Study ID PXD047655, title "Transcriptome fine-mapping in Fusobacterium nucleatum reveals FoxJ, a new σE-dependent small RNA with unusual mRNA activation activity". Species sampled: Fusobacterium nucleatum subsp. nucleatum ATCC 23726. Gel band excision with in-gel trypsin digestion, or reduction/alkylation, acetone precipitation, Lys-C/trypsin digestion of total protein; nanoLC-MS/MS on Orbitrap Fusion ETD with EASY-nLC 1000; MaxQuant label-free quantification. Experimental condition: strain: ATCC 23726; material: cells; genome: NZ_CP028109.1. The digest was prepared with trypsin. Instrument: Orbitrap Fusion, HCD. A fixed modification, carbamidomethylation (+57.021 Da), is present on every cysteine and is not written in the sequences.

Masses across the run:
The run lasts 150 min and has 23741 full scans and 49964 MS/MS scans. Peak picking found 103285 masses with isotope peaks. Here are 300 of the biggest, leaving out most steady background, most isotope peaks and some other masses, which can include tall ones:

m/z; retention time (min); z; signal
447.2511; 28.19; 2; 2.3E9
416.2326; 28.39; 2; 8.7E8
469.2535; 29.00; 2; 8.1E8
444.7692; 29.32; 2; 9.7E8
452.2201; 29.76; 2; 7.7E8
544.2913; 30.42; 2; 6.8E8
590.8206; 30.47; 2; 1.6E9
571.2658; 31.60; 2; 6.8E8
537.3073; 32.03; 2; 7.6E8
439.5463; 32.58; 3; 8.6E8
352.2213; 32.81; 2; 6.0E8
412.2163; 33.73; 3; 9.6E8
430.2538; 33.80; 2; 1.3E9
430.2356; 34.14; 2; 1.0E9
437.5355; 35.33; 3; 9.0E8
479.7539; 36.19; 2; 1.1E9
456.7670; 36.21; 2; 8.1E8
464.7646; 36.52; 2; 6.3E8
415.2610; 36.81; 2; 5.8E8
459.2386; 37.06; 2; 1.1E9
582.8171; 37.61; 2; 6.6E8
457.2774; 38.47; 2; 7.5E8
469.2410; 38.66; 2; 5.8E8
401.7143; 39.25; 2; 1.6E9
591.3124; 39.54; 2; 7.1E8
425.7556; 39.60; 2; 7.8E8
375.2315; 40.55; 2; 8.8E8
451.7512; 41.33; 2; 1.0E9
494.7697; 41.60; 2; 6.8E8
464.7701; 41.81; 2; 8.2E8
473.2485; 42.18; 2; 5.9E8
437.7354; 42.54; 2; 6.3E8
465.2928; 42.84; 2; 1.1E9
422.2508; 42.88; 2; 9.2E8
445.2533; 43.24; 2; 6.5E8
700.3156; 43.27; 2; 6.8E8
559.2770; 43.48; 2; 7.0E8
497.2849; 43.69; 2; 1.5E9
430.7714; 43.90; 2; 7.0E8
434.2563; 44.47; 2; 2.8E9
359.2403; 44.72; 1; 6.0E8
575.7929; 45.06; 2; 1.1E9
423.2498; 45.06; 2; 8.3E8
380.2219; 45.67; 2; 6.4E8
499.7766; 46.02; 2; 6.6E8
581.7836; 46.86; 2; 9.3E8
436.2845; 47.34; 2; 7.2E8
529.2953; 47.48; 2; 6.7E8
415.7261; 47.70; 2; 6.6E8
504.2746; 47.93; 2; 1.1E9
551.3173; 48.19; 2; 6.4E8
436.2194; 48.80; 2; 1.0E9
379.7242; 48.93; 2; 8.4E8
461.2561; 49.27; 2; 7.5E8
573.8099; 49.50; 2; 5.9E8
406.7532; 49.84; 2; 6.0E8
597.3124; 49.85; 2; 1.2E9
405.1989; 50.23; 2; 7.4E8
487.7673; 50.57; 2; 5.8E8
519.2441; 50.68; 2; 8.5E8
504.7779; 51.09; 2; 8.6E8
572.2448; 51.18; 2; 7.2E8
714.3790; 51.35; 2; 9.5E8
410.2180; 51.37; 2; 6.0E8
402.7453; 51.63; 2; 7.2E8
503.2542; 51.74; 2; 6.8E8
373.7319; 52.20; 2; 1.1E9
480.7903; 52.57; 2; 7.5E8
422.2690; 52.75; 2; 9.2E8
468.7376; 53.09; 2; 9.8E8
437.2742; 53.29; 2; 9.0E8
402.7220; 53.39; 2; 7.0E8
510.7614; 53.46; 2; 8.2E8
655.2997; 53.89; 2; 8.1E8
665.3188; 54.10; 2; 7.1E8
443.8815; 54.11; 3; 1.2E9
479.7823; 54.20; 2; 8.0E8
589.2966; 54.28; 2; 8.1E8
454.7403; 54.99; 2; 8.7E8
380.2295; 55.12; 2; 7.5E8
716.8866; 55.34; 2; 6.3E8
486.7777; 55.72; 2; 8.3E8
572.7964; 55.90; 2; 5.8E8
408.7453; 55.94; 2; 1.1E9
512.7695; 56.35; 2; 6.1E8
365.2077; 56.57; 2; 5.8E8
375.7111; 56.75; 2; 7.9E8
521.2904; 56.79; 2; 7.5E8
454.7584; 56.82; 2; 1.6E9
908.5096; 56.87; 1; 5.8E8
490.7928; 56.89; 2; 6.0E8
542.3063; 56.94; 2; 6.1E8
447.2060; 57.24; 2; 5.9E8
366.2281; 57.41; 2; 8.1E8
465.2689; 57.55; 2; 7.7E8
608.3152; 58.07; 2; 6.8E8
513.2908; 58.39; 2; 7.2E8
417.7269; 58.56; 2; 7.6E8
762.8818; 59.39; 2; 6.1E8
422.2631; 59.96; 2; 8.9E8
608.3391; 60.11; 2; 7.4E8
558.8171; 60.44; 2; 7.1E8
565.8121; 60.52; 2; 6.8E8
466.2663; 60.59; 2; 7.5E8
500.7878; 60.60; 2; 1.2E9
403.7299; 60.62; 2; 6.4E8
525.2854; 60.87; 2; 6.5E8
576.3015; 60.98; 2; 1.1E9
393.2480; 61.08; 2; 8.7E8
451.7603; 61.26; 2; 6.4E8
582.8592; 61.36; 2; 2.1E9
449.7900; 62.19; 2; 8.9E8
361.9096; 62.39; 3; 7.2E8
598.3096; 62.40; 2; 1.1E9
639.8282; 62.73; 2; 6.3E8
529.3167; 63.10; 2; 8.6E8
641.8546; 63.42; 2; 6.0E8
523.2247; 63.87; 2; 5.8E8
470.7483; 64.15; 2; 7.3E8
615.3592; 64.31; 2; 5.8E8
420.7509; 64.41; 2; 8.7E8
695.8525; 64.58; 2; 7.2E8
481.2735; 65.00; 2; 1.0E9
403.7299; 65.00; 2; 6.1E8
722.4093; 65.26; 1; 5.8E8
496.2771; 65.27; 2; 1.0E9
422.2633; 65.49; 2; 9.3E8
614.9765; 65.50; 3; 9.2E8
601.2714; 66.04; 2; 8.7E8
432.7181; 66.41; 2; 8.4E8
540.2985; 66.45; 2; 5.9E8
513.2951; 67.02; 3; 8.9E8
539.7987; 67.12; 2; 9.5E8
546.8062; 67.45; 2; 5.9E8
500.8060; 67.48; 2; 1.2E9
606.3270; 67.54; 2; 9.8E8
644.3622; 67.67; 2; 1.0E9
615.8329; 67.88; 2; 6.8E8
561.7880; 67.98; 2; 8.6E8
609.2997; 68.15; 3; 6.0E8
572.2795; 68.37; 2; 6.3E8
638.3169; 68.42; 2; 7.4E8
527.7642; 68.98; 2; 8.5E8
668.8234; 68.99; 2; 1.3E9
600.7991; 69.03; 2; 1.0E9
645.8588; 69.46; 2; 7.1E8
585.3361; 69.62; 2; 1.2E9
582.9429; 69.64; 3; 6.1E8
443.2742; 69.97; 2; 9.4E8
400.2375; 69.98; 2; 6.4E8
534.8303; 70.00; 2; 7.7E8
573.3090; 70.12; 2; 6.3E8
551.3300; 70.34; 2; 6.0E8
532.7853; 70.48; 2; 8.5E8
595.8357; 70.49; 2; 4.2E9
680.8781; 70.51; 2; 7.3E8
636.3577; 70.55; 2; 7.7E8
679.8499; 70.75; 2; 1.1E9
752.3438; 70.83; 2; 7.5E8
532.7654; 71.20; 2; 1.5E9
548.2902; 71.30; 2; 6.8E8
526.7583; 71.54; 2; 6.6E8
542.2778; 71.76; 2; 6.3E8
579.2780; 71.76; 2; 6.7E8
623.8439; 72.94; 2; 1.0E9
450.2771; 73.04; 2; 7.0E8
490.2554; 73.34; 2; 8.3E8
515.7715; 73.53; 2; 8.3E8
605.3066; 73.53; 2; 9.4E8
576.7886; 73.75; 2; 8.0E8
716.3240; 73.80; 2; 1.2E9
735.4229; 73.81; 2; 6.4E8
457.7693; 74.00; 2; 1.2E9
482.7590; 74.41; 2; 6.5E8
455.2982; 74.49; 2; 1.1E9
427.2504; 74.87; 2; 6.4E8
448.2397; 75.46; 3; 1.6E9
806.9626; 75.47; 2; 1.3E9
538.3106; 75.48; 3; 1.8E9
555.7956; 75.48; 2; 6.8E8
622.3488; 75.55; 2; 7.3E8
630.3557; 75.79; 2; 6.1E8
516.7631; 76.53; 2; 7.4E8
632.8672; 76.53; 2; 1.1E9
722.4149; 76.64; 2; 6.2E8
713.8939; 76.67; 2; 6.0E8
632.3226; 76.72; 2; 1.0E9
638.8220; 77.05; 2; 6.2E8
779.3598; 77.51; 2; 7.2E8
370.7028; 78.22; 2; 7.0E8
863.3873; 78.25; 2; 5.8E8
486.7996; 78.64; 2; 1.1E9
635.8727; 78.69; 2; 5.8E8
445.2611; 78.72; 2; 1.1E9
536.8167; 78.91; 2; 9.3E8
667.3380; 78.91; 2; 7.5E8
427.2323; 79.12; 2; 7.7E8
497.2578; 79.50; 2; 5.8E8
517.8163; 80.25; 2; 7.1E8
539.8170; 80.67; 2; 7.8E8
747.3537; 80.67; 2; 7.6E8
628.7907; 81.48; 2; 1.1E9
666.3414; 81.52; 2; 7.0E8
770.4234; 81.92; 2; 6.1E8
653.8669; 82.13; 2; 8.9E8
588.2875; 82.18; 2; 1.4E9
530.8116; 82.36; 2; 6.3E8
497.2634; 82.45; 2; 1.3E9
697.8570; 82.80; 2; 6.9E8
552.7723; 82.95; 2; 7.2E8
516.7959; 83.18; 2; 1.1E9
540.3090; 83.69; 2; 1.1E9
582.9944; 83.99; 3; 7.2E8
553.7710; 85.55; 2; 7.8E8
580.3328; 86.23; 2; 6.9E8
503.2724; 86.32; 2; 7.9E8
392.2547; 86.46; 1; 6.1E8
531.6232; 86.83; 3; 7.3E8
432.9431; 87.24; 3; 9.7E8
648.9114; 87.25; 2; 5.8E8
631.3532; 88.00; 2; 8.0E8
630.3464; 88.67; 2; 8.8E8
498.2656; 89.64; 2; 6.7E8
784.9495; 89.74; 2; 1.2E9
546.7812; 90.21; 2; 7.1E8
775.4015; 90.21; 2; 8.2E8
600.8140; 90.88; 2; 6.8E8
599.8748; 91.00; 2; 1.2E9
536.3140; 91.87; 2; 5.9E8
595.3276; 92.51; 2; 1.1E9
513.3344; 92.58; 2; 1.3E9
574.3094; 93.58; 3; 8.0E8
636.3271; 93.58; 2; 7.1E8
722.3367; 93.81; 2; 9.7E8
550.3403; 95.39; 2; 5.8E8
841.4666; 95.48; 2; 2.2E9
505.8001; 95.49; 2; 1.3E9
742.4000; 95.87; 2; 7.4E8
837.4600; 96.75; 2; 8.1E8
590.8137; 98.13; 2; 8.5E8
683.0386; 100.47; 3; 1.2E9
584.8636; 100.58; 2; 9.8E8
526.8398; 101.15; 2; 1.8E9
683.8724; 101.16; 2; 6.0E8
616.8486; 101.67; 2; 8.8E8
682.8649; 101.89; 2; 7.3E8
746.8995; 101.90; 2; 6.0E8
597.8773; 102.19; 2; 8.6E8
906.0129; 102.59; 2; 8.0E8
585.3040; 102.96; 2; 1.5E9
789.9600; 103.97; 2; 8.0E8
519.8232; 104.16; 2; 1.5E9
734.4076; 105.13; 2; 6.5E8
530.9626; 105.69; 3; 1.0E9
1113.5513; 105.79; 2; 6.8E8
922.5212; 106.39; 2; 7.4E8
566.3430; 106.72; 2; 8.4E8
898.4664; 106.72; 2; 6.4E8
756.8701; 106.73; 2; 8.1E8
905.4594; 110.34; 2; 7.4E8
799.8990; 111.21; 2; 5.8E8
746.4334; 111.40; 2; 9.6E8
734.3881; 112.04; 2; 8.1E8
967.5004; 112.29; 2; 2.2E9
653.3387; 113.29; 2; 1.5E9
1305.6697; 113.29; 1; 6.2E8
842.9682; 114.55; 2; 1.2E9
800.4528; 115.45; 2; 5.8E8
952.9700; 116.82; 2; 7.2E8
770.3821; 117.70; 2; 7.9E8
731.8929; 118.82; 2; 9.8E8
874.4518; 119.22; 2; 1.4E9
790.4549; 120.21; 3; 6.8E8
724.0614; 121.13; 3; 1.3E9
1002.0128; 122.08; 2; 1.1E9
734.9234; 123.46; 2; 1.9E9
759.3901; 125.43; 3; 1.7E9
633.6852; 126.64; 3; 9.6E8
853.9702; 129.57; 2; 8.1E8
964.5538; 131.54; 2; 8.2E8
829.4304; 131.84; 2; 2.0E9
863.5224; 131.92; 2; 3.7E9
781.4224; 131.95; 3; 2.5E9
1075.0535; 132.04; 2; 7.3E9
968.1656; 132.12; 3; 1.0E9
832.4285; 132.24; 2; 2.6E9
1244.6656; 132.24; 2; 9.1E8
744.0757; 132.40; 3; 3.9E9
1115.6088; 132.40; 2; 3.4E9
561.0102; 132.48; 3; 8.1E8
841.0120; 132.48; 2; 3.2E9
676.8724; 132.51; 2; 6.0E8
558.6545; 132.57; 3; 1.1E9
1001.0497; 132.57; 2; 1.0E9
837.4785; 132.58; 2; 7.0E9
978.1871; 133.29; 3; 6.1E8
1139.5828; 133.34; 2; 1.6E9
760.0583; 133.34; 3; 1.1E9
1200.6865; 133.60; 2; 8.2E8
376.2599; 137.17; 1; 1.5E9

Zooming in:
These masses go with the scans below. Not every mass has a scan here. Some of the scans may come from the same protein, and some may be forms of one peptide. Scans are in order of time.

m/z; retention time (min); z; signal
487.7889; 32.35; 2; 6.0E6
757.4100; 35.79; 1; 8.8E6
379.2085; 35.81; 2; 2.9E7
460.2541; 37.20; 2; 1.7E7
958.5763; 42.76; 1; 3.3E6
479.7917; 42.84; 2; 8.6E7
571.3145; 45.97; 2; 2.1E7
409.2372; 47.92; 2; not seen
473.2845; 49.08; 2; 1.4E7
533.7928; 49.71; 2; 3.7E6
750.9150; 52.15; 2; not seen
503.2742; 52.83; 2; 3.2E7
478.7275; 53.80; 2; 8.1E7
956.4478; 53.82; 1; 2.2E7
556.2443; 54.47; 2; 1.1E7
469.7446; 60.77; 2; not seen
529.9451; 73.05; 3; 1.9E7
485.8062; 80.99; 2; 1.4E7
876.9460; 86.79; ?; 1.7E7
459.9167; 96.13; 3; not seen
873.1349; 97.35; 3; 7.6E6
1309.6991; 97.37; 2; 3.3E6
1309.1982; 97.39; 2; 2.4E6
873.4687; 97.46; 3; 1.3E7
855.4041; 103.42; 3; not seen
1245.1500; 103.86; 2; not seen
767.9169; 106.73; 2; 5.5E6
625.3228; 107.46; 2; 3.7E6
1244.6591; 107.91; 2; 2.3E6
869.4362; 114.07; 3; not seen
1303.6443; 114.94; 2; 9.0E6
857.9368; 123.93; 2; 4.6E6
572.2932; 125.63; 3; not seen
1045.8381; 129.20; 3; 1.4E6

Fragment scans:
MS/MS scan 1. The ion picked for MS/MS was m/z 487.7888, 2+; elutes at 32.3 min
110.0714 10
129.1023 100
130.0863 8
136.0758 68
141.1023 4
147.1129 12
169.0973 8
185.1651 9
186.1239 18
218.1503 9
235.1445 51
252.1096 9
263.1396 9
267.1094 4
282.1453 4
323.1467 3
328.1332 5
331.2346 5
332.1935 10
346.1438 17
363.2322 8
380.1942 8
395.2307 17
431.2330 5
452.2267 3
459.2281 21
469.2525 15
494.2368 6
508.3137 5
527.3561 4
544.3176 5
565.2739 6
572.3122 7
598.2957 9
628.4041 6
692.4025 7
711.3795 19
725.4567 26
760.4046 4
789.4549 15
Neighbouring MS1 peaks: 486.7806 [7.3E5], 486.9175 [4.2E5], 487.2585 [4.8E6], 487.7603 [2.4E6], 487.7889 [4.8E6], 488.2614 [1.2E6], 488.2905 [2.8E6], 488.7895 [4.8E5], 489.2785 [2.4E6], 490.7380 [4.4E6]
Fragment ions:
y1-18: 129.1023
y7-64: 725.4567
b2: 186.1239
y7(2+): 395.2307
y7: 789.4549
y1: 147.1129
y2: 218.1503
b2-17: 169.0973
y7-64(2+): 363.2322
y1-17: 130.0863
y6: 692.4025
y6-64: 628.4041
y3: 331.2346
y5-64: 527.3561
Likeliest peptide: GKPTM(ox)IIAK
Match confidence: very high
Further peaks fit a co-eluting peptide: YVLEHNAK, 2+, precursor 487.26. Ions: b2 263.1396, y3 332.1935, y4 469.2525, y5 598.2957, y6 711.3795

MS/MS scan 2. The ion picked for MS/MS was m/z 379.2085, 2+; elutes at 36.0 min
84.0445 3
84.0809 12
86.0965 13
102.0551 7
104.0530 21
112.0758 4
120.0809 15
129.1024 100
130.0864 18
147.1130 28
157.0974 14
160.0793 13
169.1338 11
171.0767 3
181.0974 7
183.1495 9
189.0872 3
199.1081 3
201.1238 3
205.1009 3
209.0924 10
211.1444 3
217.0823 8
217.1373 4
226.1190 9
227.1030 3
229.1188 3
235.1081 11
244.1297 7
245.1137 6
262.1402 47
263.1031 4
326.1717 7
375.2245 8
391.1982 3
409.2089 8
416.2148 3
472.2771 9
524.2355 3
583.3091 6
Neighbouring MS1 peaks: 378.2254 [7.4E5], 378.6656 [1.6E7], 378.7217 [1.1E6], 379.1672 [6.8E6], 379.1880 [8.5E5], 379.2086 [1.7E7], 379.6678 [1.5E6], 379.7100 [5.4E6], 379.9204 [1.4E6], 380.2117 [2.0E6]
Fragment ions:
a2: 129.1024
y2: 262.1402
y1: 147.1130
y1-17: 130.0864
b2: 157.0974
immonium L/I: 86.0965
immonium K-17: 84.0809
internal EP-18: 209.0924
internal PL-28: 183.1495
y4: 472.2771
y3: 375.2245
y2-18: 244.1297
immonium E: 102.0551
internal VEP: 326.1717
y5-18: 583.3091
y2-17: 245.1137
internal PL: 211.1444
internal EP-28: 199.1081
internal VE: 229.1188
immonium E-18: 84.0445
internal EP: 227.1030
internal VE-28: 201.1238
Likeliest peptide: GVEPLDK
Match confidence: high

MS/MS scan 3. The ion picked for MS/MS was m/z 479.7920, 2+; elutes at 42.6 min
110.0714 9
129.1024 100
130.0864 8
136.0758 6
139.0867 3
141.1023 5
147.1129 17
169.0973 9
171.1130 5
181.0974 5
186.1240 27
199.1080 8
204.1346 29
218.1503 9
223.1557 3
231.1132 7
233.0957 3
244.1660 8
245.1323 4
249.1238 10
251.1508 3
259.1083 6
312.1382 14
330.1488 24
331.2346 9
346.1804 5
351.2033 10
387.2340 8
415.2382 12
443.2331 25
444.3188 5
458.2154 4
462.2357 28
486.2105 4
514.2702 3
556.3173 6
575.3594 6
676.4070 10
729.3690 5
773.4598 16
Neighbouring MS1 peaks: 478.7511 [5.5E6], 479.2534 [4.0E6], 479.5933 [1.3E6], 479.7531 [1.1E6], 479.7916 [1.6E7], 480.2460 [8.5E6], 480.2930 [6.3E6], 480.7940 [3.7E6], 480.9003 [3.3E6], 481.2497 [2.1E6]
Relative to scan 1, this peptide measures about 15.99 Da lighter. The peaks in common include scan 1's b2, y1, y2 and y3. Shifted by that mass, divided by the ion's charge: scan 1's y6 to 676.4070, y7 to 773.4598, y7(2+) to 387.2340.
Fragment ions:
y1-18: 129.1024
b2: 186.1240
internal PTMI: 443.2331
internal PTM: 330.1488
y1: 147.1129
y7: 773.4598
internal PTM-18: 312.1382
y6: 676.4070
y3: 331.2346
b2-17: 169.0973
y2: 218.1503
y1-17: 130.0864
y7(2+): 387.2340
y5: 575.3594
internal PTMII: 556.3173
internal TMI: 346.1804
y4: 444.3188
Likeliest peptide: GKPTMIIAK
Match confidence: very high

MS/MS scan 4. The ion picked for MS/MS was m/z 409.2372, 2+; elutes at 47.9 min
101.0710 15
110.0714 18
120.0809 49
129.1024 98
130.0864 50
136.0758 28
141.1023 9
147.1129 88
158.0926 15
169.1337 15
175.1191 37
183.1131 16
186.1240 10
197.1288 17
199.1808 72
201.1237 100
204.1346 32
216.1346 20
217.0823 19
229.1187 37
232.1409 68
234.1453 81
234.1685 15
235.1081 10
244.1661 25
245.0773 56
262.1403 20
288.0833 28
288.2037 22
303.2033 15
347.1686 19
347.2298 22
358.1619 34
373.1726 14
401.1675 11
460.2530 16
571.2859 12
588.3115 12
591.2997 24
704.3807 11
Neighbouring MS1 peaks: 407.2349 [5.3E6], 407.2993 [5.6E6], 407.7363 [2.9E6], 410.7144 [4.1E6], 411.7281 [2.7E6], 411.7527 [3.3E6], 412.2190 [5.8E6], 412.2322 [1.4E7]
Fragment ions:
y1-18: 129.1024
y1: 147.1129
y2: 234.1453
a2: 199.1808
y1-17: 130.0864
internal IDE: 358.1619
y5: 591.2997
y3: 347.2298
y2-18: 216.1346
y6: 704.3807
Likeliest peptide: LIDEISK
Match confidence: high

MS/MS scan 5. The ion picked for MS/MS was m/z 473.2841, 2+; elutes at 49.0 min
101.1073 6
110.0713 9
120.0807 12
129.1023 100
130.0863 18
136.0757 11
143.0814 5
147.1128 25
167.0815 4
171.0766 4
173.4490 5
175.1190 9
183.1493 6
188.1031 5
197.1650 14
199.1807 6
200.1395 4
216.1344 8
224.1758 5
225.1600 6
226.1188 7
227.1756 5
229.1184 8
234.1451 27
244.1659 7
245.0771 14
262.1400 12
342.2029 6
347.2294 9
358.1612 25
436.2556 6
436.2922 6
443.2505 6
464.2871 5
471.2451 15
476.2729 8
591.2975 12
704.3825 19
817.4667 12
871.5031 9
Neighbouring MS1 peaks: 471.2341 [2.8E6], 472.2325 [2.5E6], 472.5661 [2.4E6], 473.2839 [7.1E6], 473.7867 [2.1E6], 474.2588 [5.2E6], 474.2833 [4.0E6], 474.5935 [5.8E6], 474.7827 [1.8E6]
Against scan 4, this peptide measures about 128.09 Da heavier. Shared peaks include scan 4's y1, y2, y3, y5 and y6.
Fragment ions:
y1-18: 129.1023
y2: 234.1451
y1: 147.1128
internal IDE: 358.1612
y6: 704.3825
y1-17: 130.0863
internal LIDE: 471.2451
y5: 591.2975
y7: 817.4667
y3: 347.2294
y4: 476.2729
y2-18: 216.1344
internal LID: 342.2029
a1: 101.1073
b2-17: 225.1600
b2-18: 224.1758
Likeliest peptide: KLIDEISK
Match confidence: very high

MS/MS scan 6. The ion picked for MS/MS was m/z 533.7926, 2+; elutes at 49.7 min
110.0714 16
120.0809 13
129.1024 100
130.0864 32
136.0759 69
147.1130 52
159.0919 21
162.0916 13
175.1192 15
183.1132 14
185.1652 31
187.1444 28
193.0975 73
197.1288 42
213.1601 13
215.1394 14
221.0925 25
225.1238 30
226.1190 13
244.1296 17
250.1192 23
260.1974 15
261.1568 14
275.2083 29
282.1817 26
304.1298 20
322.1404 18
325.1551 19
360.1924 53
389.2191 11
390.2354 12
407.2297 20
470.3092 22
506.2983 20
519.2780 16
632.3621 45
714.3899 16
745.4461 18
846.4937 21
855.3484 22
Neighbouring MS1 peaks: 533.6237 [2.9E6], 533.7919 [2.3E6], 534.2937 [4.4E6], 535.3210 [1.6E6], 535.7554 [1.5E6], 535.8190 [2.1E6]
Fragment ions:
y1-18: 129.1024
a2: 193.0975
immonium Y: 136.0759
y1: 147.1130
y5: 632.3621
internal TI-18: 197.1288
y1-17: 130.0864
y2: 275.2083
internal TI-28: 187.1444
b2: 221.0925
y7: 846.4937
b3-18: 304.1298
b3: 322.1404
y6: 745.4461
internal DK: 244.1296
y4: 519.2780
internal TI: 215.1394
y3: 390.2354
Likeliest peptide: GYTILEDKK
Match confidence: very high

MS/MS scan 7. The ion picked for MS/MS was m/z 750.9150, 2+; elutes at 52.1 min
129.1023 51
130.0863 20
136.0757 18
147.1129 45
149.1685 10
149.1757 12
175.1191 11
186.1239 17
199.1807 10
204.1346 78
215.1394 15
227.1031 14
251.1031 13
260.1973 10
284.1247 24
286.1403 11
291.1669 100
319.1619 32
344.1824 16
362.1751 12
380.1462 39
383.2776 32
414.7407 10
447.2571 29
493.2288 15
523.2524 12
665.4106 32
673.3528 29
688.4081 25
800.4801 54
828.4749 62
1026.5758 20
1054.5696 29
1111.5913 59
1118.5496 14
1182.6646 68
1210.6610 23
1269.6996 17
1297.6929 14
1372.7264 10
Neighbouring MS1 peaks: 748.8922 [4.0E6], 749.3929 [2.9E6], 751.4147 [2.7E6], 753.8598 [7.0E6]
Fragment ions:
y3: 291.1669
y2: 204.1346
a11: 1182.6646
b7: 828.4749
b10: 1111.5913
a7: 800.4801
y1-18: 129.1023
y1: 147.1129
b6: 665.4106
b3: 383.2776
y7: 673.3528
y5: 447.2571
b9: 1054.5696
internal PEG: 284.1247
b11: 1210.6610
y1-17: 130.0863
a9: 1026.5758
immonium Y: 136.0757
a12: 1269.6996
y2-18: 186.1239
internal PE: 227.1031
y11: 1118.5496
b12: 1297.6929
internal EGV: 286.1403
b7(2+): 414.7407
a2: 199.1807
Likeliest peptide: ILRPANYPEGVSGK
Match confidence: very high

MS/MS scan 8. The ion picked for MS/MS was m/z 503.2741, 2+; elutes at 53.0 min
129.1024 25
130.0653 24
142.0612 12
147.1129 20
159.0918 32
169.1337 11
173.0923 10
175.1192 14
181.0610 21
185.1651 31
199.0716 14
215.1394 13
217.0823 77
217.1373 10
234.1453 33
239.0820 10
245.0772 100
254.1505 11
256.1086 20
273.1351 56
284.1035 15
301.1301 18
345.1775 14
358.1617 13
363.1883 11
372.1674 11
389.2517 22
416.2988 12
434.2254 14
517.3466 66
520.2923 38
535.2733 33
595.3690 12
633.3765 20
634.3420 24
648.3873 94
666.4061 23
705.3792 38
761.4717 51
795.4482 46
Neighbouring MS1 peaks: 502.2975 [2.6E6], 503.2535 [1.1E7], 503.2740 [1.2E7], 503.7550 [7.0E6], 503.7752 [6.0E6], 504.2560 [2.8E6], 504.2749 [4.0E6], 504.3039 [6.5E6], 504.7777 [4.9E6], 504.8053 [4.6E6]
Fragment ions:
b2: 245.0772
y5: 648.3873
a2: 217.0823
y4: 517.3466
y6: 761.4717
y1-18: 129.1024
y1: 147.1129
b3: 358.1617
y3: 416.2988
Likeliest peptide: DELMTLRK
Match confidence: very high
Further peaks fit a co-eluting peptide: NWAVTAESK, 2+, precursor 503.25. Ions: y2 234.1453, b2 301.1301, y3 363.1883, b3 372.1674, y4 434.2254, y5 535.2733, y6 634.3420, y7 705.3792

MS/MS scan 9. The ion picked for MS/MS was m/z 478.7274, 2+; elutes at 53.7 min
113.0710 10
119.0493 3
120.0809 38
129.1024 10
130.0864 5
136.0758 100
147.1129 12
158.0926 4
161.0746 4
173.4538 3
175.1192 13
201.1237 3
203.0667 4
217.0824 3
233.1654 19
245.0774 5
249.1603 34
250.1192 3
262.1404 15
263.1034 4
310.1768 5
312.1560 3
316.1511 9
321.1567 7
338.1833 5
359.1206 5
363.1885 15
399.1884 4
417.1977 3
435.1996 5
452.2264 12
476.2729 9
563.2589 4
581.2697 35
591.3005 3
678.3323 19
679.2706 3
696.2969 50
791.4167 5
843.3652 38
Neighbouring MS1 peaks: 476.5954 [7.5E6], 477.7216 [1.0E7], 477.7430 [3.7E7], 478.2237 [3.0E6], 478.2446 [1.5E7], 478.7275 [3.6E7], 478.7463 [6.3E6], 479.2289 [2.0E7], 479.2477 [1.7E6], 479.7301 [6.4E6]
Fragment ions:
immonium Y: 136.0758
y5: 696.2969
immonium F: 120.0809
y6: 843.3652
y4: 581.2697
a2: 233.1654
y1: 175.1192
y3: 452.2264
y2-17: 321.1567
internal DE: 245.0774
y3-17: 435.1996
internal DEN: 359.1206
y2: 338.1833
internal FD: 263.1034
y1-17: 158.0926
y4-18: 563.2589
y5-17: 679.2706
internal DE-28: 217.0824
Likeliest peptide: IFDENYR
Match confidence: very high

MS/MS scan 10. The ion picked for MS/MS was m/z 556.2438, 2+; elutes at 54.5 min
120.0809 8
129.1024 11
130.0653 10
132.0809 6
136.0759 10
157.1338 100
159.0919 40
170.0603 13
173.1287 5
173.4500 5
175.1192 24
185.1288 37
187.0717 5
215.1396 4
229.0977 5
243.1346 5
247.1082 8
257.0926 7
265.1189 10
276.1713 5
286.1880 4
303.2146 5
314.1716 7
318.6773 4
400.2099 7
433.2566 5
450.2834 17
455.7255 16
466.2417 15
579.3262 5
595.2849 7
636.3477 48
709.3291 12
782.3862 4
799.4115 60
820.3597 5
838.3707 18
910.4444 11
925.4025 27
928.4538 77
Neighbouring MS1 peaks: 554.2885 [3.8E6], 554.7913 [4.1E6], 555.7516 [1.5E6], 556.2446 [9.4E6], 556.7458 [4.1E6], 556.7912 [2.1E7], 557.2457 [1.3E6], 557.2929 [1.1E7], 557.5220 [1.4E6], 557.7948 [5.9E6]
Fragment ions:
immonium W: 159.0919
y8: 925.4025
y7: 838.3707
y4: 466.2417
y6: 709.3291
immonium F: 120.0809
y5: 595.2849
y7-18: 820.3597
Likeliest peptide: WSENEGFRS
Match confidence: very high
Further peaks fit a co-eluting peptide: AIEYGEFKR, 2+, precursor 556.79. Ions: y1 175.1192, b2 185.1288, y2 303.2146, b3 314.1716, y3 450.2834, y4 579.3262, y5 636.3477, y6 799.4115, y7 928.4538

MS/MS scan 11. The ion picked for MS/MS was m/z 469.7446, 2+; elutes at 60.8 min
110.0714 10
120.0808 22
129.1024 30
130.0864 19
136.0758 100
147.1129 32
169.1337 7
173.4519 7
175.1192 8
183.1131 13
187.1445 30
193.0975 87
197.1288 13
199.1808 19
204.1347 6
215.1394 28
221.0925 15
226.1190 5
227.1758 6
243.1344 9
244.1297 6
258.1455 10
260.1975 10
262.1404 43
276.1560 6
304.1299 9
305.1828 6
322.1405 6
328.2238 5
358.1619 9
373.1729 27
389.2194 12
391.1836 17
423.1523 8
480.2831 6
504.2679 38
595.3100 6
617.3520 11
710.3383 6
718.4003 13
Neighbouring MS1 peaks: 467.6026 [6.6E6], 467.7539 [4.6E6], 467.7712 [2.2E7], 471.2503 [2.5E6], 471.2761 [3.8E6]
Compared with scan 6, the neutral mass is about 128.10 Da lighter. The peaks in common include scan 6's b2, b3 and y1. Shifted by that mass: that scan's y3 to 262.1404 (y2 here), y4 to 391.1836 (y3 here), y5 to 504.2679 (y4 here), y6 to 617.3520 (y5 here), y7 to 718.4003 (y6 here).
Fragment ions:
immonium Y: 136.0758
a2: 193.0975
y2: 262.1404
y4: 504.2679
y1: 147.1129
internal TI-28: 187.1445
y1-18: 129.1024
internal TI: 215.1394
y3-18: 373.1729
internal IL-28: 199.1808
y1-17: 130.0864
y3: 391.1836
b2: 221.0925
internal TI-18: 197.1288
y6: 718.4003
y5: 617.3520
b3-18: 304.1299
internal LE: 243.1344
internal LED: 358.1619
b3: 322.1405
y2-18: 244.1297
internal IL: 227.1758
internal TIL: 328.2238
Likeliest peptide: GYTILEDK
Match confidence: very high

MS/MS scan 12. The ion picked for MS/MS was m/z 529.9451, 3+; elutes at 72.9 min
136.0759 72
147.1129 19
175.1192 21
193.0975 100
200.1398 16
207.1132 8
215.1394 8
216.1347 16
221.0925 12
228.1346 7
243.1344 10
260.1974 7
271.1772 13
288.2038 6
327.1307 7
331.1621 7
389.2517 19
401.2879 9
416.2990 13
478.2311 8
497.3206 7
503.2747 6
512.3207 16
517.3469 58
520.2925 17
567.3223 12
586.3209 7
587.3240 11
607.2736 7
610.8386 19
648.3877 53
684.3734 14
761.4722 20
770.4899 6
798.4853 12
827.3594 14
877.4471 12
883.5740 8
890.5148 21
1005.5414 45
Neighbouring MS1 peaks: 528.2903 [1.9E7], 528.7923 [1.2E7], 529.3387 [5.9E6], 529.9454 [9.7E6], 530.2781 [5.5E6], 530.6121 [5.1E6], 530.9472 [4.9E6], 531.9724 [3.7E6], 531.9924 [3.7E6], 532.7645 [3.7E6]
Compared with scan 8, the neutral mass is about 582.28 Da heavier. Recurring here: scan 8's y1, y3, y4, y5 and y6. Shifted by that mass: scan 8's b2 to 827.3594 (b7 here).
Fragment ions:
a2: 193.0975
immonium Y: 136.0759
y4: 517.3469
y5: 648.3877
y8: 1005.5414
y7: 890.5148
y6: 761.4722
y1: 147.1129
y10(2+): 610.8386
y3-17(2+): 200.1398
internal SK: 216.1347
y11(2+): 684.3734
b7: 827.3594
y3: 416.2990
b2: 221.0925
y9(2+): 567.3223
internal EL: 243.1344
internal TL: 215.1394
internal FSKD: 478.2311
internal SKD: 331.1621
y8(2+): 503.2747
Likeliest peptide: GYFSKDELMTLRK
Match confidence: very high

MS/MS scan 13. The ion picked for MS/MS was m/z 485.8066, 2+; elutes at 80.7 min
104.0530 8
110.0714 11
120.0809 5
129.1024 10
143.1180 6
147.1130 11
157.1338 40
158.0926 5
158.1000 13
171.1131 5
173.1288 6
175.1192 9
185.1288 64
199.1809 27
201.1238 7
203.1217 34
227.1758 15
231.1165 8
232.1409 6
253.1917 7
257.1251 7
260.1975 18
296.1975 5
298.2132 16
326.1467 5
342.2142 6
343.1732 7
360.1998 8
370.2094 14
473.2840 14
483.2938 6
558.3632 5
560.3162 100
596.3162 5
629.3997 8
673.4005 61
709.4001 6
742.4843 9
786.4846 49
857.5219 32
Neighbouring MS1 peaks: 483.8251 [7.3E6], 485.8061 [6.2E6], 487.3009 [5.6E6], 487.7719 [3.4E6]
Fragment ions:
y5: 560.3162
b2: 185.1288
y6: 673.4005
y7: 786.4846
a2: 157.1338
y8: 857.5219
internal LI-28: 199.1809
b3: 298.2132
internal LI: 227.1758
y4: 473.2840
y1: 175.1192
y3: 360.1998
y3-17: 343.1732
internal IS: 201.1238
internal IS-28: 173.1288
y2: 232.1409
y1-17: 158.0926
Likeliest peptide: IALISLQGR
Match confidence: very high

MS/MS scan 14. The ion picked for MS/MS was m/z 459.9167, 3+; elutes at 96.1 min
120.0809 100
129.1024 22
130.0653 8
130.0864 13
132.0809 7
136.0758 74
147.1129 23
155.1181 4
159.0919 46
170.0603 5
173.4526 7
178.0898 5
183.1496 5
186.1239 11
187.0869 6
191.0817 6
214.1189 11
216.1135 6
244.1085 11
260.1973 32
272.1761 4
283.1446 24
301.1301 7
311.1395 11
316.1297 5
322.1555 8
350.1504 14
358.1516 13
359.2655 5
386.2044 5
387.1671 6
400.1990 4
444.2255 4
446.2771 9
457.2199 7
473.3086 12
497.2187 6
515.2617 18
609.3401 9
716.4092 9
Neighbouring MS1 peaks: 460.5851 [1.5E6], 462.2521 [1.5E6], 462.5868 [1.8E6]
Fragment ions:
immonium F: 120.0809
immonium W: 159.0919
y2: 260.1973
y1: 147.1129
y1-18: 129.1024
b4: 515.2617
internal GWN: 358.1516
y1-17: 130.0864
y4: 473.3086
internal GW: 244.1085
internal NV: 214.1189
internal NV-28: 186.1239
y6: 716.4092
internal WN: 301.1301
internal GWNV: 457.2199
internal WEA: 387.1671
internal GW-28: 216.1135
internal WE: 316.1297
y3: 359.2655
b3: 444.2255
internal WNV: 400.1990
Likeliest peptide: KWEAFGWNVIK
Match confidence: very high

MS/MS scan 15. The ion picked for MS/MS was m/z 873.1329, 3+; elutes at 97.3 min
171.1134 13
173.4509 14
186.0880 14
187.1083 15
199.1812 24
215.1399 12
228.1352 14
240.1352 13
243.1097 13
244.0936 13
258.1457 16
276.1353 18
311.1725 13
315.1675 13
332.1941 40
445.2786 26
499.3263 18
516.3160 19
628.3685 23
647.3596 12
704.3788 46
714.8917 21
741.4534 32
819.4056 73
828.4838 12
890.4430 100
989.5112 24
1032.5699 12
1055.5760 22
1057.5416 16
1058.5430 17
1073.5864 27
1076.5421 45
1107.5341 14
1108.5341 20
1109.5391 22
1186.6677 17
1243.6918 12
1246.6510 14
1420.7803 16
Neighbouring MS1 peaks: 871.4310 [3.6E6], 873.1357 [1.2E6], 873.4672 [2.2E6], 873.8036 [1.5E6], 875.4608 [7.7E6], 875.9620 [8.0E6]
Fragment ions:
y9: 890.4430
y8: 819.4056
y7: 704.3788
y11: 1076.5421
y3: 332.1941
b7: 741.4534
b11: 1073.5864
y4: 445.2786
y10: 989.5112
b6: 628.3685
b11-18: 1055.5760
b15(2+): 714.8917
y5: 516.3160
b5: 499.3263
y11-18: 1058.5430
b12: 1186.6677
internal LSG: 258.1457
internal SV: 187.1083
internal GQ: 186.0880
y13: 1246.6510
internal LN: 228.1352
internal AN(deam)G: 244.0936
internal LSG-18: 240.1352
internal GI: 171.1134
y3-17: 315.1675
internal GQG: 243.1097
b8: 828.4838
b13: 1243.6918
y6: 647.3596
Likeliest peptide: KLSGIEISTGSLGQGLSVAN(deam)GMALNAK
Match confidence: very high

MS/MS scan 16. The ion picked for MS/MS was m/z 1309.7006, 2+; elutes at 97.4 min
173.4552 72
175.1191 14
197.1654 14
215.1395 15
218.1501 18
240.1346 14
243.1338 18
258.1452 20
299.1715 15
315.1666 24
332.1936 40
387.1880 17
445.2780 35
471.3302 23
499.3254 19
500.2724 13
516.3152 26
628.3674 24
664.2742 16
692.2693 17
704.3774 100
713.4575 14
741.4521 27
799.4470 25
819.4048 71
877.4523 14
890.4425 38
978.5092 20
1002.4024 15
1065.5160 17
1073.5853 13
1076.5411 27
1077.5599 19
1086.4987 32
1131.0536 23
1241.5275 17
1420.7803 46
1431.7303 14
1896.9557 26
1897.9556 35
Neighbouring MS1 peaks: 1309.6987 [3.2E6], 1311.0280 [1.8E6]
Fragment ions:
y7: 704.3774
y8: 819.4048
y3: 332.1936
y9: 890.4425
y4: 445.2780
y11: 1076.5411
b7: 741.4521
y5: 516.3152
b6: 628.3674
y3-17: 315.1666
a5: 471.3302
internal LSG: 258.1452
b5: 499.3254
internal IE: 243.1338
y2: 218.1501
internal SGIE: 387.1880
internal IE-28: 215.1395
internal LGQ: 299.1715
y15: 1431.7303
internal LSG-18: 240.1346
a7: 713.4575
b11: 1073.5853
Likeliest peptide: KLSGIEISTGSLGQGLSVAN(deam)GMALNAK picked at isotope +1
Match confidence: high

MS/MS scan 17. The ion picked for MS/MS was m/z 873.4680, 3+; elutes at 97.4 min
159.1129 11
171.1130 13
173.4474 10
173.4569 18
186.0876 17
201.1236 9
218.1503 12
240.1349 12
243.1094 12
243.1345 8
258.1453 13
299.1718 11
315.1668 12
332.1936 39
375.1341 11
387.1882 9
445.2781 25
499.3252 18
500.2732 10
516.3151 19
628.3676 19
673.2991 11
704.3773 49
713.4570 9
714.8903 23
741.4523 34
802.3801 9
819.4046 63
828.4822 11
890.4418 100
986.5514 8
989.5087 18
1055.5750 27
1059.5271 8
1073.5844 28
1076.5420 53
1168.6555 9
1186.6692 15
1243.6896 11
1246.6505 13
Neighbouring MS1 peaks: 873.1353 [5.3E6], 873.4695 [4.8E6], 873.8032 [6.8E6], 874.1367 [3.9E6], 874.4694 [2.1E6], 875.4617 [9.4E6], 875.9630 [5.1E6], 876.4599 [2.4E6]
Fragment ions:
y9: 890.4418
y8: 819.4046
y11: 1076.5420
y7: 704.3773
y3: 332.1936
b7: 741.4523
b11: 1073.5844
b11-18: 1055.5750
y4: 445.2781
b15(2+): 714.8903
b6: 628.3676
y5: 516.3151
b5: 499.3252
y10: 989.5087
internal GQ: 186.0876
b12: 1186.6692
y13: 1246.6505
internal LSG: 258.1453
internal GI: 171.1130
internal LSG-18: 240.1349
internal GQG: 243.1094
y3-17: 315.1668
y2: 218.1503
internal LGQ: 299.1718
internal AN(deam)GM: 375.1341
b13: 1243.6896
b8: 828.4822
y8-17: 802.3801
y2-17: 201.1236
internal SGIE: 387.1882
b12-18: 1168.6555
a7: 713.4570
b10: 986.5514
internal IE: 243.1345
Likeliest peptide: KLSGIEISTGSLGQGLSVAN(deam)GMALNAK picked at isotope +1
Match confidence: high

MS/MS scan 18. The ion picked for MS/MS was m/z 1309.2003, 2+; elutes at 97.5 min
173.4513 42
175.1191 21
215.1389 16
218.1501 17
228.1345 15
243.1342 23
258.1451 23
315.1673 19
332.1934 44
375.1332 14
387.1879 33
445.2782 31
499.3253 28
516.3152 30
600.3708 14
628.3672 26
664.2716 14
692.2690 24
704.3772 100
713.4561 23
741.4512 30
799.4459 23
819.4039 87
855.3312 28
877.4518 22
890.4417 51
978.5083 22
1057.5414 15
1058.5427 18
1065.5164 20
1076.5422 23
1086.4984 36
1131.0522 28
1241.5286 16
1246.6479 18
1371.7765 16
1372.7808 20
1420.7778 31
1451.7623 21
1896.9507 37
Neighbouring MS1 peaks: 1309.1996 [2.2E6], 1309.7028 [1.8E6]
Same neutral mass as scan 15, in a different charge state and at about the same time. Recurring here: that scan's y3, y4, y5, y7, y8, y9, y11 and y13.
Fragment ions:
y7: 704.3772
y8: 819.4039
y9: 890.4417
y3: 332.1934
internal SGIE: 387.1879
y4: 445.2782
b7: 741.4512
y5: 516.3152
b5: 499.3253
b6: 628.3672
internal IE: 243.1342
y11: 1076.5422
internal LSG: 258.1451
a7: 713.4561
y3-17: 315.1673
y13: 1246.6479
y2: 218.1501
internal IE-28: 215.1389
internal LN: 228.1345
a6: 600.3708
internal AN(deam)GM: 375.1332
Likeliest peptide: KLSGIEISTGSLGQGLSVAN(deam)GMALNAK
Match confidence: high

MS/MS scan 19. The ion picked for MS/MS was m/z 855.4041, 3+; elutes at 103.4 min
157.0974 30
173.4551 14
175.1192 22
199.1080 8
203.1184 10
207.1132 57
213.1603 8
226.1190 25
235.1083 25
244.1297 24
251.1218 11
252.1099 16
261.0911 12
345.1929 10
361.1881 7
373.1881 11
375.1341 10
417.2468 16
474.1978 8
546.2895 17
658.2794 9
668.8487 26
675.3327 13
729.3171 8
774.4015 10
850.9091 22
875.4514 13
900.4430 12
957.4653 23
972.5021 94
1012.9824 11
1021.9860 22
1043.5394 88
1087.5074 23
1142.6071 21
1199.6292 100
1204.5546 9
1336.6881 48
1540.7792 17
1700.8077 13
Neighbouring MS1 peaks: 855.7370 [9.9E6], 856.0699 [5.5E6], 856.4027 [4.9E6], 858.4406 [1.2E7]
Fragment ions:
y11: 1199.6292
y8: 972.5021
y9: 1043.5394
internal SF-28: 207.1132
y12: 1336.6881
b2: 157.0974
y12(2+): 668.8487
internal SF: 235.1083
b3-18: 226.1190
b3: 244.1297
y19(2+): 1087.5074
y17(2+): 957.4653
y1: 175.1192
y18(2+): 1021.9860
y15(2+): 850.9091
y10: 1142.6071
y14: 1540.7792
y4: 546.2895
y3: 417.2468
y5: 675.3327
y7: 875.4514
y15: 1700.8077
y16(2+): 900.4430
internal ME: 261.0911
y18-18(2+): 1012.9824
b4-18: 373.1881
internal MEN: 375.1341
y6: 774.4015
y21(2+): 1204.5546
internal PT: 199.1080
Likeliest peptide: GVSFMENVCGFHGVAPTVEELER
Match confidence: very high

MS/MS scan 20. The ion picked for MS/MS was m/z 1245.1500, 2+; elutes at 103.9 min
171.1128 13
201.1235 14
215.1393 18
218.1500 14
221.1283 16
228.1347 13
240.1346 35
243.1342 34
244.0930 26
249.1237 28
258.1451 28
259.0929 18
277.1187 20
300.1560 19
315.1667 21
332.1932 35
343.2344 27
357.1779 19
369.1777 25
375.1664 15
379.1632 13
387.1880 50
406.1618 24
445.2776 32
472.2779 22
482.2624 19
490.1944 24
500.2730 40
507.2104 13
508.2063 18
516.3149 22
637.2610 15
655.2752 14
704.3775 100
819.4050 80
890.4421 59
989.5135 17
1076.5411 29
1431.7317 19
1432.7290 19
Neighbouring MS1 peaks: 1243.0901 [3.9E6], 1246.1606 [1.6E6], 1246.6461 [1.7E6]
Against scan 15, this peptide measures about 128.09 Da lighter. Recurring here: scan 15's y3, y4, y5, y7, y8, y9, y10 and y11. Shifted by that mass: that scan's b6 to 500.2730 (b5 here).
Fragment ions:
y7: 704.3775
y8: 819.4050
y9: 890.4421
internal SGIE: 387.1880
b5: 500.2730
b3-18: 240.1346
y3: 332.1932
internal IE: 243.1342
y4: 445.2776
y11: 1076.5411
b3: 258.1451
internal AN(deam)G: 244.0930
y5: 516.3149
a5: 472.2779
y3-17: 315.1667
b5-18: 482.2624
y15 iso1: 1432.7290
internal GIE: 300.1560
y15: 1431.7317
internal IE-28: 215.1393
y10: 989.5135
y2: 218.1500
b2: 201.1235
internal GI: 171.1128
internal LN: 228.1347
Likeliest peptide: LSGIEISTGSLGQGLSVAN(deam)GMALNAK
Match confidence: very high

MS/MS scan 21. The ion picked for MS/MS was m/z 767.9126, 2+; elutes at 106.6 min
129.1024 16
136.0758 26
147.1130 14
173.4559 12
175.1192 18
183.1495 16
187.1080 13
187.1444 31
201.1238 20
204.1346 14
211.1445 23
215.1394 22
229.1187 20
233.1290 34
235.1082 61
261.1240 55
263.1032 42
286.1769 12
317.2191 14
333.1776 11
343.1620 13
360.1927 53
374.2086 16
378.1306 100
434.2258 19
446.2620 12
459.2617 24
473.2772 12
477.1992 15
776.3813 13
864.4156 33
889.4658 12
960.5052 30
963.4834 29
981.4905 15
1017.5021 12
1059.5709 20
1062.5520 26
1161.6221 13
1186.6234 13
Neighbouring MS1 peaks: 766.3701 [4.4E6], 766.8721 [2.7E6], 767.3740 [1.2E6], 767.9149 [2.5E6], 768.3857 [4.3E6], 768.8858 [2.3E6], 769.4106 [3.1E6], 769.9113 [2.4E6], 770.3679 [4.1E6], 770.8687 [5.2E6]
Fragment ions:
internal PYV: 360.1927
y8: 864.4156
y9: 963.4834
immonium Y: 136.0758
y10: 1062.5520
internal PYVV: 459.2617
b2: 211.1445
b3: 374.2086
a2: 183.1495
y1-18: 129.1024
y1: 147.1130
y2: 204.1346
y3: 317.2191
y2-17: 187.1080
y11: 1161.6221
b4: 473.2772
y4: 446.2620
Likeliest peptide: IPYVVVGTMEELGK
Match confidence: very high
Further peaks fit a co-eluting peptide: DFDVVAINDLTDAK, 2+, precursor 768.38. Ions: b2 263.1032, y3 333.1776, b3 378.1306, y4 434.2258, b4 477.1992, y7 776.3813, y8 889.4658, y9 960.5052, y10 1059.5709

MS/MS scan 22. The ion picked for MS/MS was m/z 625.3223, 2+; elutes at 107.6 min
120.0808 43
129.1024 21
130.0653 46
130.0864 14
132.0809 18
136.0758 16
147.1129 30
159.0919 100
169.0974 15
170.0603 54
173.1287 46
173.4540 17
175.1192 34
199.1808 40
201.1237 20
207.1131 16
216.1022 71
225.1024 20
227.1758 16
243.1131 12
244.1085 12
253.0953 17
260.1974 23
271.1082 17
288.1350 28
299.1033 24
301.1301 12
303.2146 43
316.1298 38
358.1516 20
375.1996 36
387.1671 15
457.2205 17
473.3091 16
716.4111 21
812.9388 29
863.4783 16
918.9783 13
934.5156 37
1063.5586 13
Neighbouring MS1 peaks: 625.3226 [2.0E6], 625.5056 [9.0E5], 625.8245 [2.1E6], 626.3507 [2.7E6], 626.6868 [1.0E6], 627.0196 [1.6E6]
Against scan 14, the neutral mass is about 128.10 Da lighter. Recurring here: scan 14's y1, y2, y4 and y6. Shifted by that mass: scan 14's b3 to 316.1298 (b2 here), b4 to 387.1671 (b3 here).
Fragment ions:
immonium W: 159.0919
immonium F: 120.0808
b2: 316.1298
y8: 934.5156
y1: 147.1129
a2: 288.1350
y2: 260.1974
y6: 716.4111
y1-18: 129.1024
internal GWN: 358.1516
internal GWNV: 457.2205
y7: 863.4783
y4: 473.3091
b3: 387.1671
y1-17: 130.0864
y9: 1063.5586
Likeliest peptide: WEAFGWNVIK
Match confidence: very high

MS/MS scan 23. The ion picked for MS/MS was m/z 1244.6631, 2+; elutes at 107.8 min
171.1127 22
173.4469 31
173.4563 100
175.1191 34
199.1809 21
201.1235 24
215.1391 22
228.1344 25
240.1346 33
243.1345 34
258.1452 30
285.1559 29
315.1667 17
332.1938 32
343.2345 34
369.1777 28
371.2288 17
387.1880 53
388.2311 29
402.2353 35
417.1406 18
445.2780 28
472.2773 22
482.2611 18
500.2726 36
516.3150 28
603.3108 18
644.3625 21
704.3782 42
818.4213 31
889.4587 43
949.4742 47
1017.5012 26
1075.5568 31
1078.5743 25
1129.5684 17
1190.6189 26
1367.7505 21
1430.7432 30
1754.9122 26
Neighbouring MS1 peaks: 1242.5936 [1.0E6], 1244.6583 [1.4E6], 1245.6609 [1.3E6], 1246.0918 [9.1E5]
Compared with scan 20, the neutral mass is about 0.97 Da lighter. Recurring here: scan 20's b2, b3, b5, y3, y4, y5 and y7. Moved by the same mass: that scan's y8 to 818.4213, y9 to 889.4587, y11 to 1075.5568, y15 to 1430.7432.
Fragment ions:
internal SGIE: 387.1880
y9: 889.4587
y7: 704.3782
b5: 500.2726
a4: 343.2345
b3-18: 240.1346
y3: 332.1938
y11: 1075.5568
y8: 818.4213
y15: 1430.7432
b3: 258.1452
internal VAN: 285.1559
y4: 445.2780
y5: 516.3150
b2: 201.1235
a5: 472.2773
b5-18: 482.2611
y3-17: 315.1667
b4: 371.2288
Likeliest peptide: LSGIEISTGSLGQGLSVANGMALNAK
Match confidence: high

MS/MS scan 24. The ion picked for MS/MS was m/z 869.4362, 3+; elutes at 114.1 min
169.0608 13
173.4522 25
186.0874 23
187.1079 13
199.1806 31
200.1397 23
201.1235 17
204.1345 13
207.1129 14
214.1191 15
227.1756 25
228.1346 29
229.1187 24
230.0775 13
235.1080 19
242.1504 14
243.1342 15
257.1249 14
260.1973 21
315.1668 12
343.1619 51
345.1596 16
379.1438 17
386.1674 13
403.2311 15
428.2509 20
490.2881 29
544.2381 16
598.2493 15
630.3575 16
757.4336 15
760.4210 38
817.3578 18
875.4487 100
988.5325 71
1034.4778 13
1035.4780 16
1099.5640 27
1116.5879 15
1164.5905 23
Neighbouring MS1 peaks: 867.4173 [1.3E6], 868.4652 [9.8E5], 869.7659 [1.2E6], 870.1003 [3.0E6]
Fragment ions:
y8: 875.4487
y9: 988.5325
b3: 343.1619
y7: 760.4210
internal NL: 228.1346
y4: 490.2881
y10-17: 1099.5640
b2: 229.1187
internal NL-28: 200.1397
y2: 260.1973
b7-17: 817.3578
a2: 201.1235
internal CAF: 379.1438
internal LCA: 345.1596
internal NV: 214.1191
y10: 1116.5879
internal EI: 243.1342
internal LQ: 242.1504
internal DGNV: 386.1674
internal DN: 230.0775
a3: 315.1668
Likeliest peptide: LDNLCAFLDSNNLQIDGNVTEIK
Match confidence: high

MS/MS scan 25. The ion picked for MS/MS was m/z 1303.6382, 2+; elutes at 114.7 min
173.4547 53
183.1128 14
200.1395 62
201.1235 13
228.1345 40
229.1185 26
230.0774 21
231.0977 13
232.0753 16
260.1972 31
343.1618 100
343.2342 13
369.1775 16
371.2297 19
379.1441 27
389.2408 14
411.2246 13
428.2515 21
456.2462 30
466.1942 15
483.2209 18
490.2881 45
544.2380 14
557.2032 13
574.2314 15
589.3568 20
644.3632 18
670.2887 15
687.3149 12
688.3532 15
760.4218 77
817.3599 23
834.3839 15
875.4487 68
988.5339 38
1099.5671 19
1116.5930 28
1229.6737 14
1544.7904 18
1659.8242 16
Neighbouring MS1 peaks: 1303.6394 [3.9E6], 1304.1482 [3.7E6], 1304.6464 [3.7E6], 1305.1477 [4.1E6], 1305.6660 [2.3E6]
The same neutral mass as scan 24, in a different charge state. The peaks in common include scan 24's b2, b3, y2, y4, y7, y8, y9 and y10.
Fragment ions:
b3: 343.1618
y7: 760.4218
y8: 875.4487
internal NL-28: 200.1395
y4: 490.2881
internal NL: 228.1345
y9: 988.5339
y2: 260.1972
b4: 456.2462
y10: 1116.5930
internal CAF: 379.1441
b2: 229.1185
b7-17: 817.3599
internal DN: 230.0774
a4: 428.2515
y5: 589.3568
y10-17: 1099.5671
y3-18: 371.2297
y14: 1544.7904
internal CA: 232.0753
y15: 1659.8242
b6-17: 670.2887
b7: 834.3839
y3: 389.2408
y11: 1229.6737
a2: 201.1235
internal TE: 231.0977
b6: 687.3149
Likeliest peptide: LDNLCAFLDSNNLQIDGNVTEIK
Match confidence: very high

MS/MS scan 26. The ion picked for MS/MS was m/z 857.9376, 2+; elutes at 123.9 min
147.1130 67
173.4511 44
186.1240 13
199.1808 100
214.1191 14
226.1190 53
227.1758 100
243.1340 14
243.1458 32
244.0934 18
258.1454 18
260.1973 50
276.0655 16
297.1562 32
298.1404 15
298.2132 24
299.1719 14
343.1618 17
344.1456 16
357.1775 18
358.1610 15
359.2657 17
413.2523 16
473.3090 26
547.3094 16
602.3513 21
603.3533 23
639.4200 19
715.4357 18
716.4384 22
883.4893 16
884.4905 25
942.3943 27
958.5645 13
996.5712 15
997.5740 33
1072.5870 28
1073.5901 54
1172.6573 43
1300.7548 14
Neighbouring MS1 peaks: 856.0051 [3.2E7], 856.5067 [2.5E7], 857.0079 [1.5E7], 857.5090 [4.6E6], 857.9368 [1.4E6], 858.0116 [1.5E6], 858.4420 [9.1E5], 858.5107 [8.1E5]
Fragment ions:
y1: 147.1130
b8: 942.3943
a3: 258.1454
y5: 547.3094
Likeliest peptide: IDGHDFEQILSALEK
Match confidence: low

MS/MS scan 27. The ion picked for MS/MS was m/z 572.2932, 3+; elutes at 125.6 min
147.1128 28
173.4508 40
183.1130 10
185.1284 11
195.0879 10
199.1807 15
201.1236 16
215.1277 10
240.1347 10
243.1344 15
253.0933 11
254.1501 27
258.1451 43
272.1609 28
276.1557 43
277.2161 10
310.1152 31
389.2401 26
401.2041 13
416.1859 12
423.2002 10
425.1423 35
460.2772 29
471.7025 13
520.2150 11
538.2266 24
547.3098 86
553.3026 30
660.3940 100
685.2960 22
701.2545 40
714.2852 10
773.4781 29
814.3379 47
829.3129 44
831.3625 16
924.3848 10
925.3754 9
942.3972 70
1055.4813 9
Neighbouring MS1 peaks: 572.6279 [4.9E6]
Fragment ions:
y6: 660.3940
y5: 547.3098
b8: 942.3972
b7: 814.3379
y2: 276.1557
a3: 258.1451
internal DGHD: 425.1423
internal DGH: 310.1152
y4: 460.2772
y7: 773.4781
y1: 147.1128
internal LSA: 272.1609
internal LSA-18: 254.1501
y3: 389.2401
b5: 538.2266
b6: 685.2960
a2: 201.1236
internal LE: 243.1344
b8(2+): 471.7025
internal SALE: 401.2041
internal AL: 185.1284
internal HD: 253.0933
b5-18: 520.2150
b4: 423.2002
internal GH: 195.0879
b8-18: 924.3848
b9: 1055.4813
b8-17: 925.3754
Likeliest peptide: IDGHDFEQILSALEK
Match confidence: very high

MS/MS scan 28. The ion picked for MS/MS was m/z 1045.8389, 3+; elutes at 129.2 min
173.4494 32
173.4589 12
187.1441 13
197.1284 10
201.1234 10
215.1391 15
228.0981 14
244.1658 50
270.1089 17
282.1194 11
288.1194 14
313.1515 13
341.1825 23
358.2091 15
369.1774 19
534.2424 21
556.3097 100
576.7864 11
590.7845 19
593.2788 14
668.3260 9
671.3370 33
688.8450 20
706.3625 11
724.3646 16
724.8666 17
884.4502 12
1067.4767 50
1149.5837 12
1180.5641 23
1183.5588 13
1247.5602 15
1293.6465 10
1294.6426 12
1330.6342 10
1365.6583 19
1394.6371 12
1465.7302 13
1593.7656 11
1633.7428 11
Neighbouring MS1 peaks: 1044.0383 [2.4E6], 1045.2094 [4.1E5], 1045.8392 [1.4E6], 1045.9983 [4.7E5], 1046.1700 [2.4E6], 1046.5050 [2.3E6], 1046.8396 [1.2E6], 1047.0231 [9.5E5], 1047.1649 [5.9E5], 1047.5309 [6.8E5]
Fragment ions:
y5: 556.3097
y2: 244.1658
b12: 1067.4767
y6: 671.3370
b13: 1180.5641
y3-17: 341.1825
b12(2+): 534.2424
b15-18(2+): 688.8450
b13(2+): 590.7845
internal ATD-18: 270.1089
b16-18(2+) iso1: 724.8666
b16-18(2+): 724.3646
y11: 1247.5602
internal LT: 215.1391
y3: 358.2091
internal ATD: 288.1194
internal LT-28: 187.1441
b23(2+): 1183.5588
b16: 1465.7302
internal PTN: 313.1515
b14 iso1: 1294.6426
y12: 1394.6371
y8: 884.4502
b3: 282.1194
b14: 1293.6465
internal SL: 201.1234
internal LT-18: 197.1284
y12-64: 1330.6342
Likeliest peptide: SGHPGGSLSATDILTALYFSEM(ox)NVDPTNPK
Match confidence: high

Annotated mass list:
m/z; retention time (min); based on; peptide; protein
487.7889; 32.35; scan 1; GKPTM(ox)IIAK; tkt
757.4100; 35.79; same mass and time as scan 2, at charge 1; GVEPLDK; tkt
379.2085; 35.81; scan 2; GVEPLDK; tkt
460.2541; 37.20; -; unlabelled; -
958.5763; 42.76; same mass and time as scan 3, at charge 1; GKPTMIIAK; tkt
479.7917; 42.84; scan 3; GKPTMIIAK; tkt
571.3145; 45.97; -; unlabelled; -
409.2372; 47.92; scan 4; LIDEISK; Putative metallophosphoesterase (D5RF93)
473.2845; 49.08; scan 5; KLIDEISK; Putative metallophosphoesterase (D5RF93)
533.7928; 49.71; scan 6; GYTILEDKK; Putative metallophosphoesterase (D5RF93)
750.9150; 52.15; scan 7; ILRPANYPEGVSGK; Putative metallophosphoesterase (D5RF93)
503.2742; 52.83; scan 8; DELMTLRK; tkt
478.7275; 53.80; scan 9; IFDENYR; tkt
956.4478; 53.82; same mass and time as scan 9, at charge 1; IFDENYR; tkt
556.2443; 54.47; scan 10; WSENEGFRS; Putative metallophosphoesterase (D5RF93)
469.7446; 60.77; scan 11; GYTILEDK; Putative metallophosphoesterase (D5RF93)
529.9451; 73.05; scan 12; GYFSKDELMTLRK; tkt
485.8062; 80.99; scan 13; IALISLQGR; Putative metallophosphoesterase (D5RF93)
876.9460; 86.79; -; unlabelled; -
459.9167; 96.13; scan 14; KWEAFGWNVIK; tkt
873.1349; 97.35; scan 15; KLSGIEISTGSLGQGLSVAN(deam)GMALNAK; tkt
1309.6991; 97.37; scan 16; KLSGIEISTGSLGQGLSVAN(deam)GMALNAK picked at isotope +1; tkt
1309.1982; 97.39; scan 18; KLSGIEISTGSLGQGLSVAN(deam)GMALNAK; tkt
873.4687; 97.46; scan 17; KLSGIEISTGSLGQGLSVAN(deam)GMALNAK picked at isotope +1; tkt
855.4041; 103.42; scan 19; GVSFMENVCGFHGVAPTVEELER; tkt
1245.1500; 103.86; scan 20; LSGIEISTGSLGQGLSVAN(deam)GMALNAK; tkt
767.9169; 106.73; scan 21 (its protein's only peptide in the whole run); IPYVVVGTMEELGK; DUF448 domain-containing protein (D5RDJ2) (rests on one peptide)
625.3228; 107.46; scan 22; WEAFGWNVIK; tkt
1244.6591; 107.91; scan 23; LSGIEISTGSLGQGLSVANGMALNAK; tkt
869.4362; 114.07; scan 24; LDNLCAFLDSNNLQIDGNVTEIK; tkt
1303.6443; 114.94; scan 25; LDNLCAFLDSNNLQIDGNVTEIK; tkt
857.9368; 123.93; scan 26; IDGHDFEQILSALEK (uncertain); tkt, if the peptide is right
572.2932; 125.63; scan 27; IDGHDFEQILSALEK; tkt
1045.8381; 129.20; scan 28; SGHPGGSLSATDILTALYFSEM(ox)NVDPTNPK; tkt

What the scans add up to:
- Scans 1, 2, 3, 8, 9, 12, 14, 15, 16, 17, 18, 19, 20, 22, 23, 24, 25, 27 and 28: 13 peptides of Transketolase, thiamine diphosphate binding domain protein (tkt, D5RFZ0). These scans cover residues 27-56, 82-94, 107-140, 167-222, 228-236 and 242-264 of its 270 residues. Scan 26 may belong here too.
- Scans 4, 5, 6, 7, 10, 11 and 13: 7 peptides of Putative metallophosphoesterase (HMPREF0397_1878, D5RF93). These scans cover residues 83-105, 109-117, 132-139 and 255-263 of its 263 residues.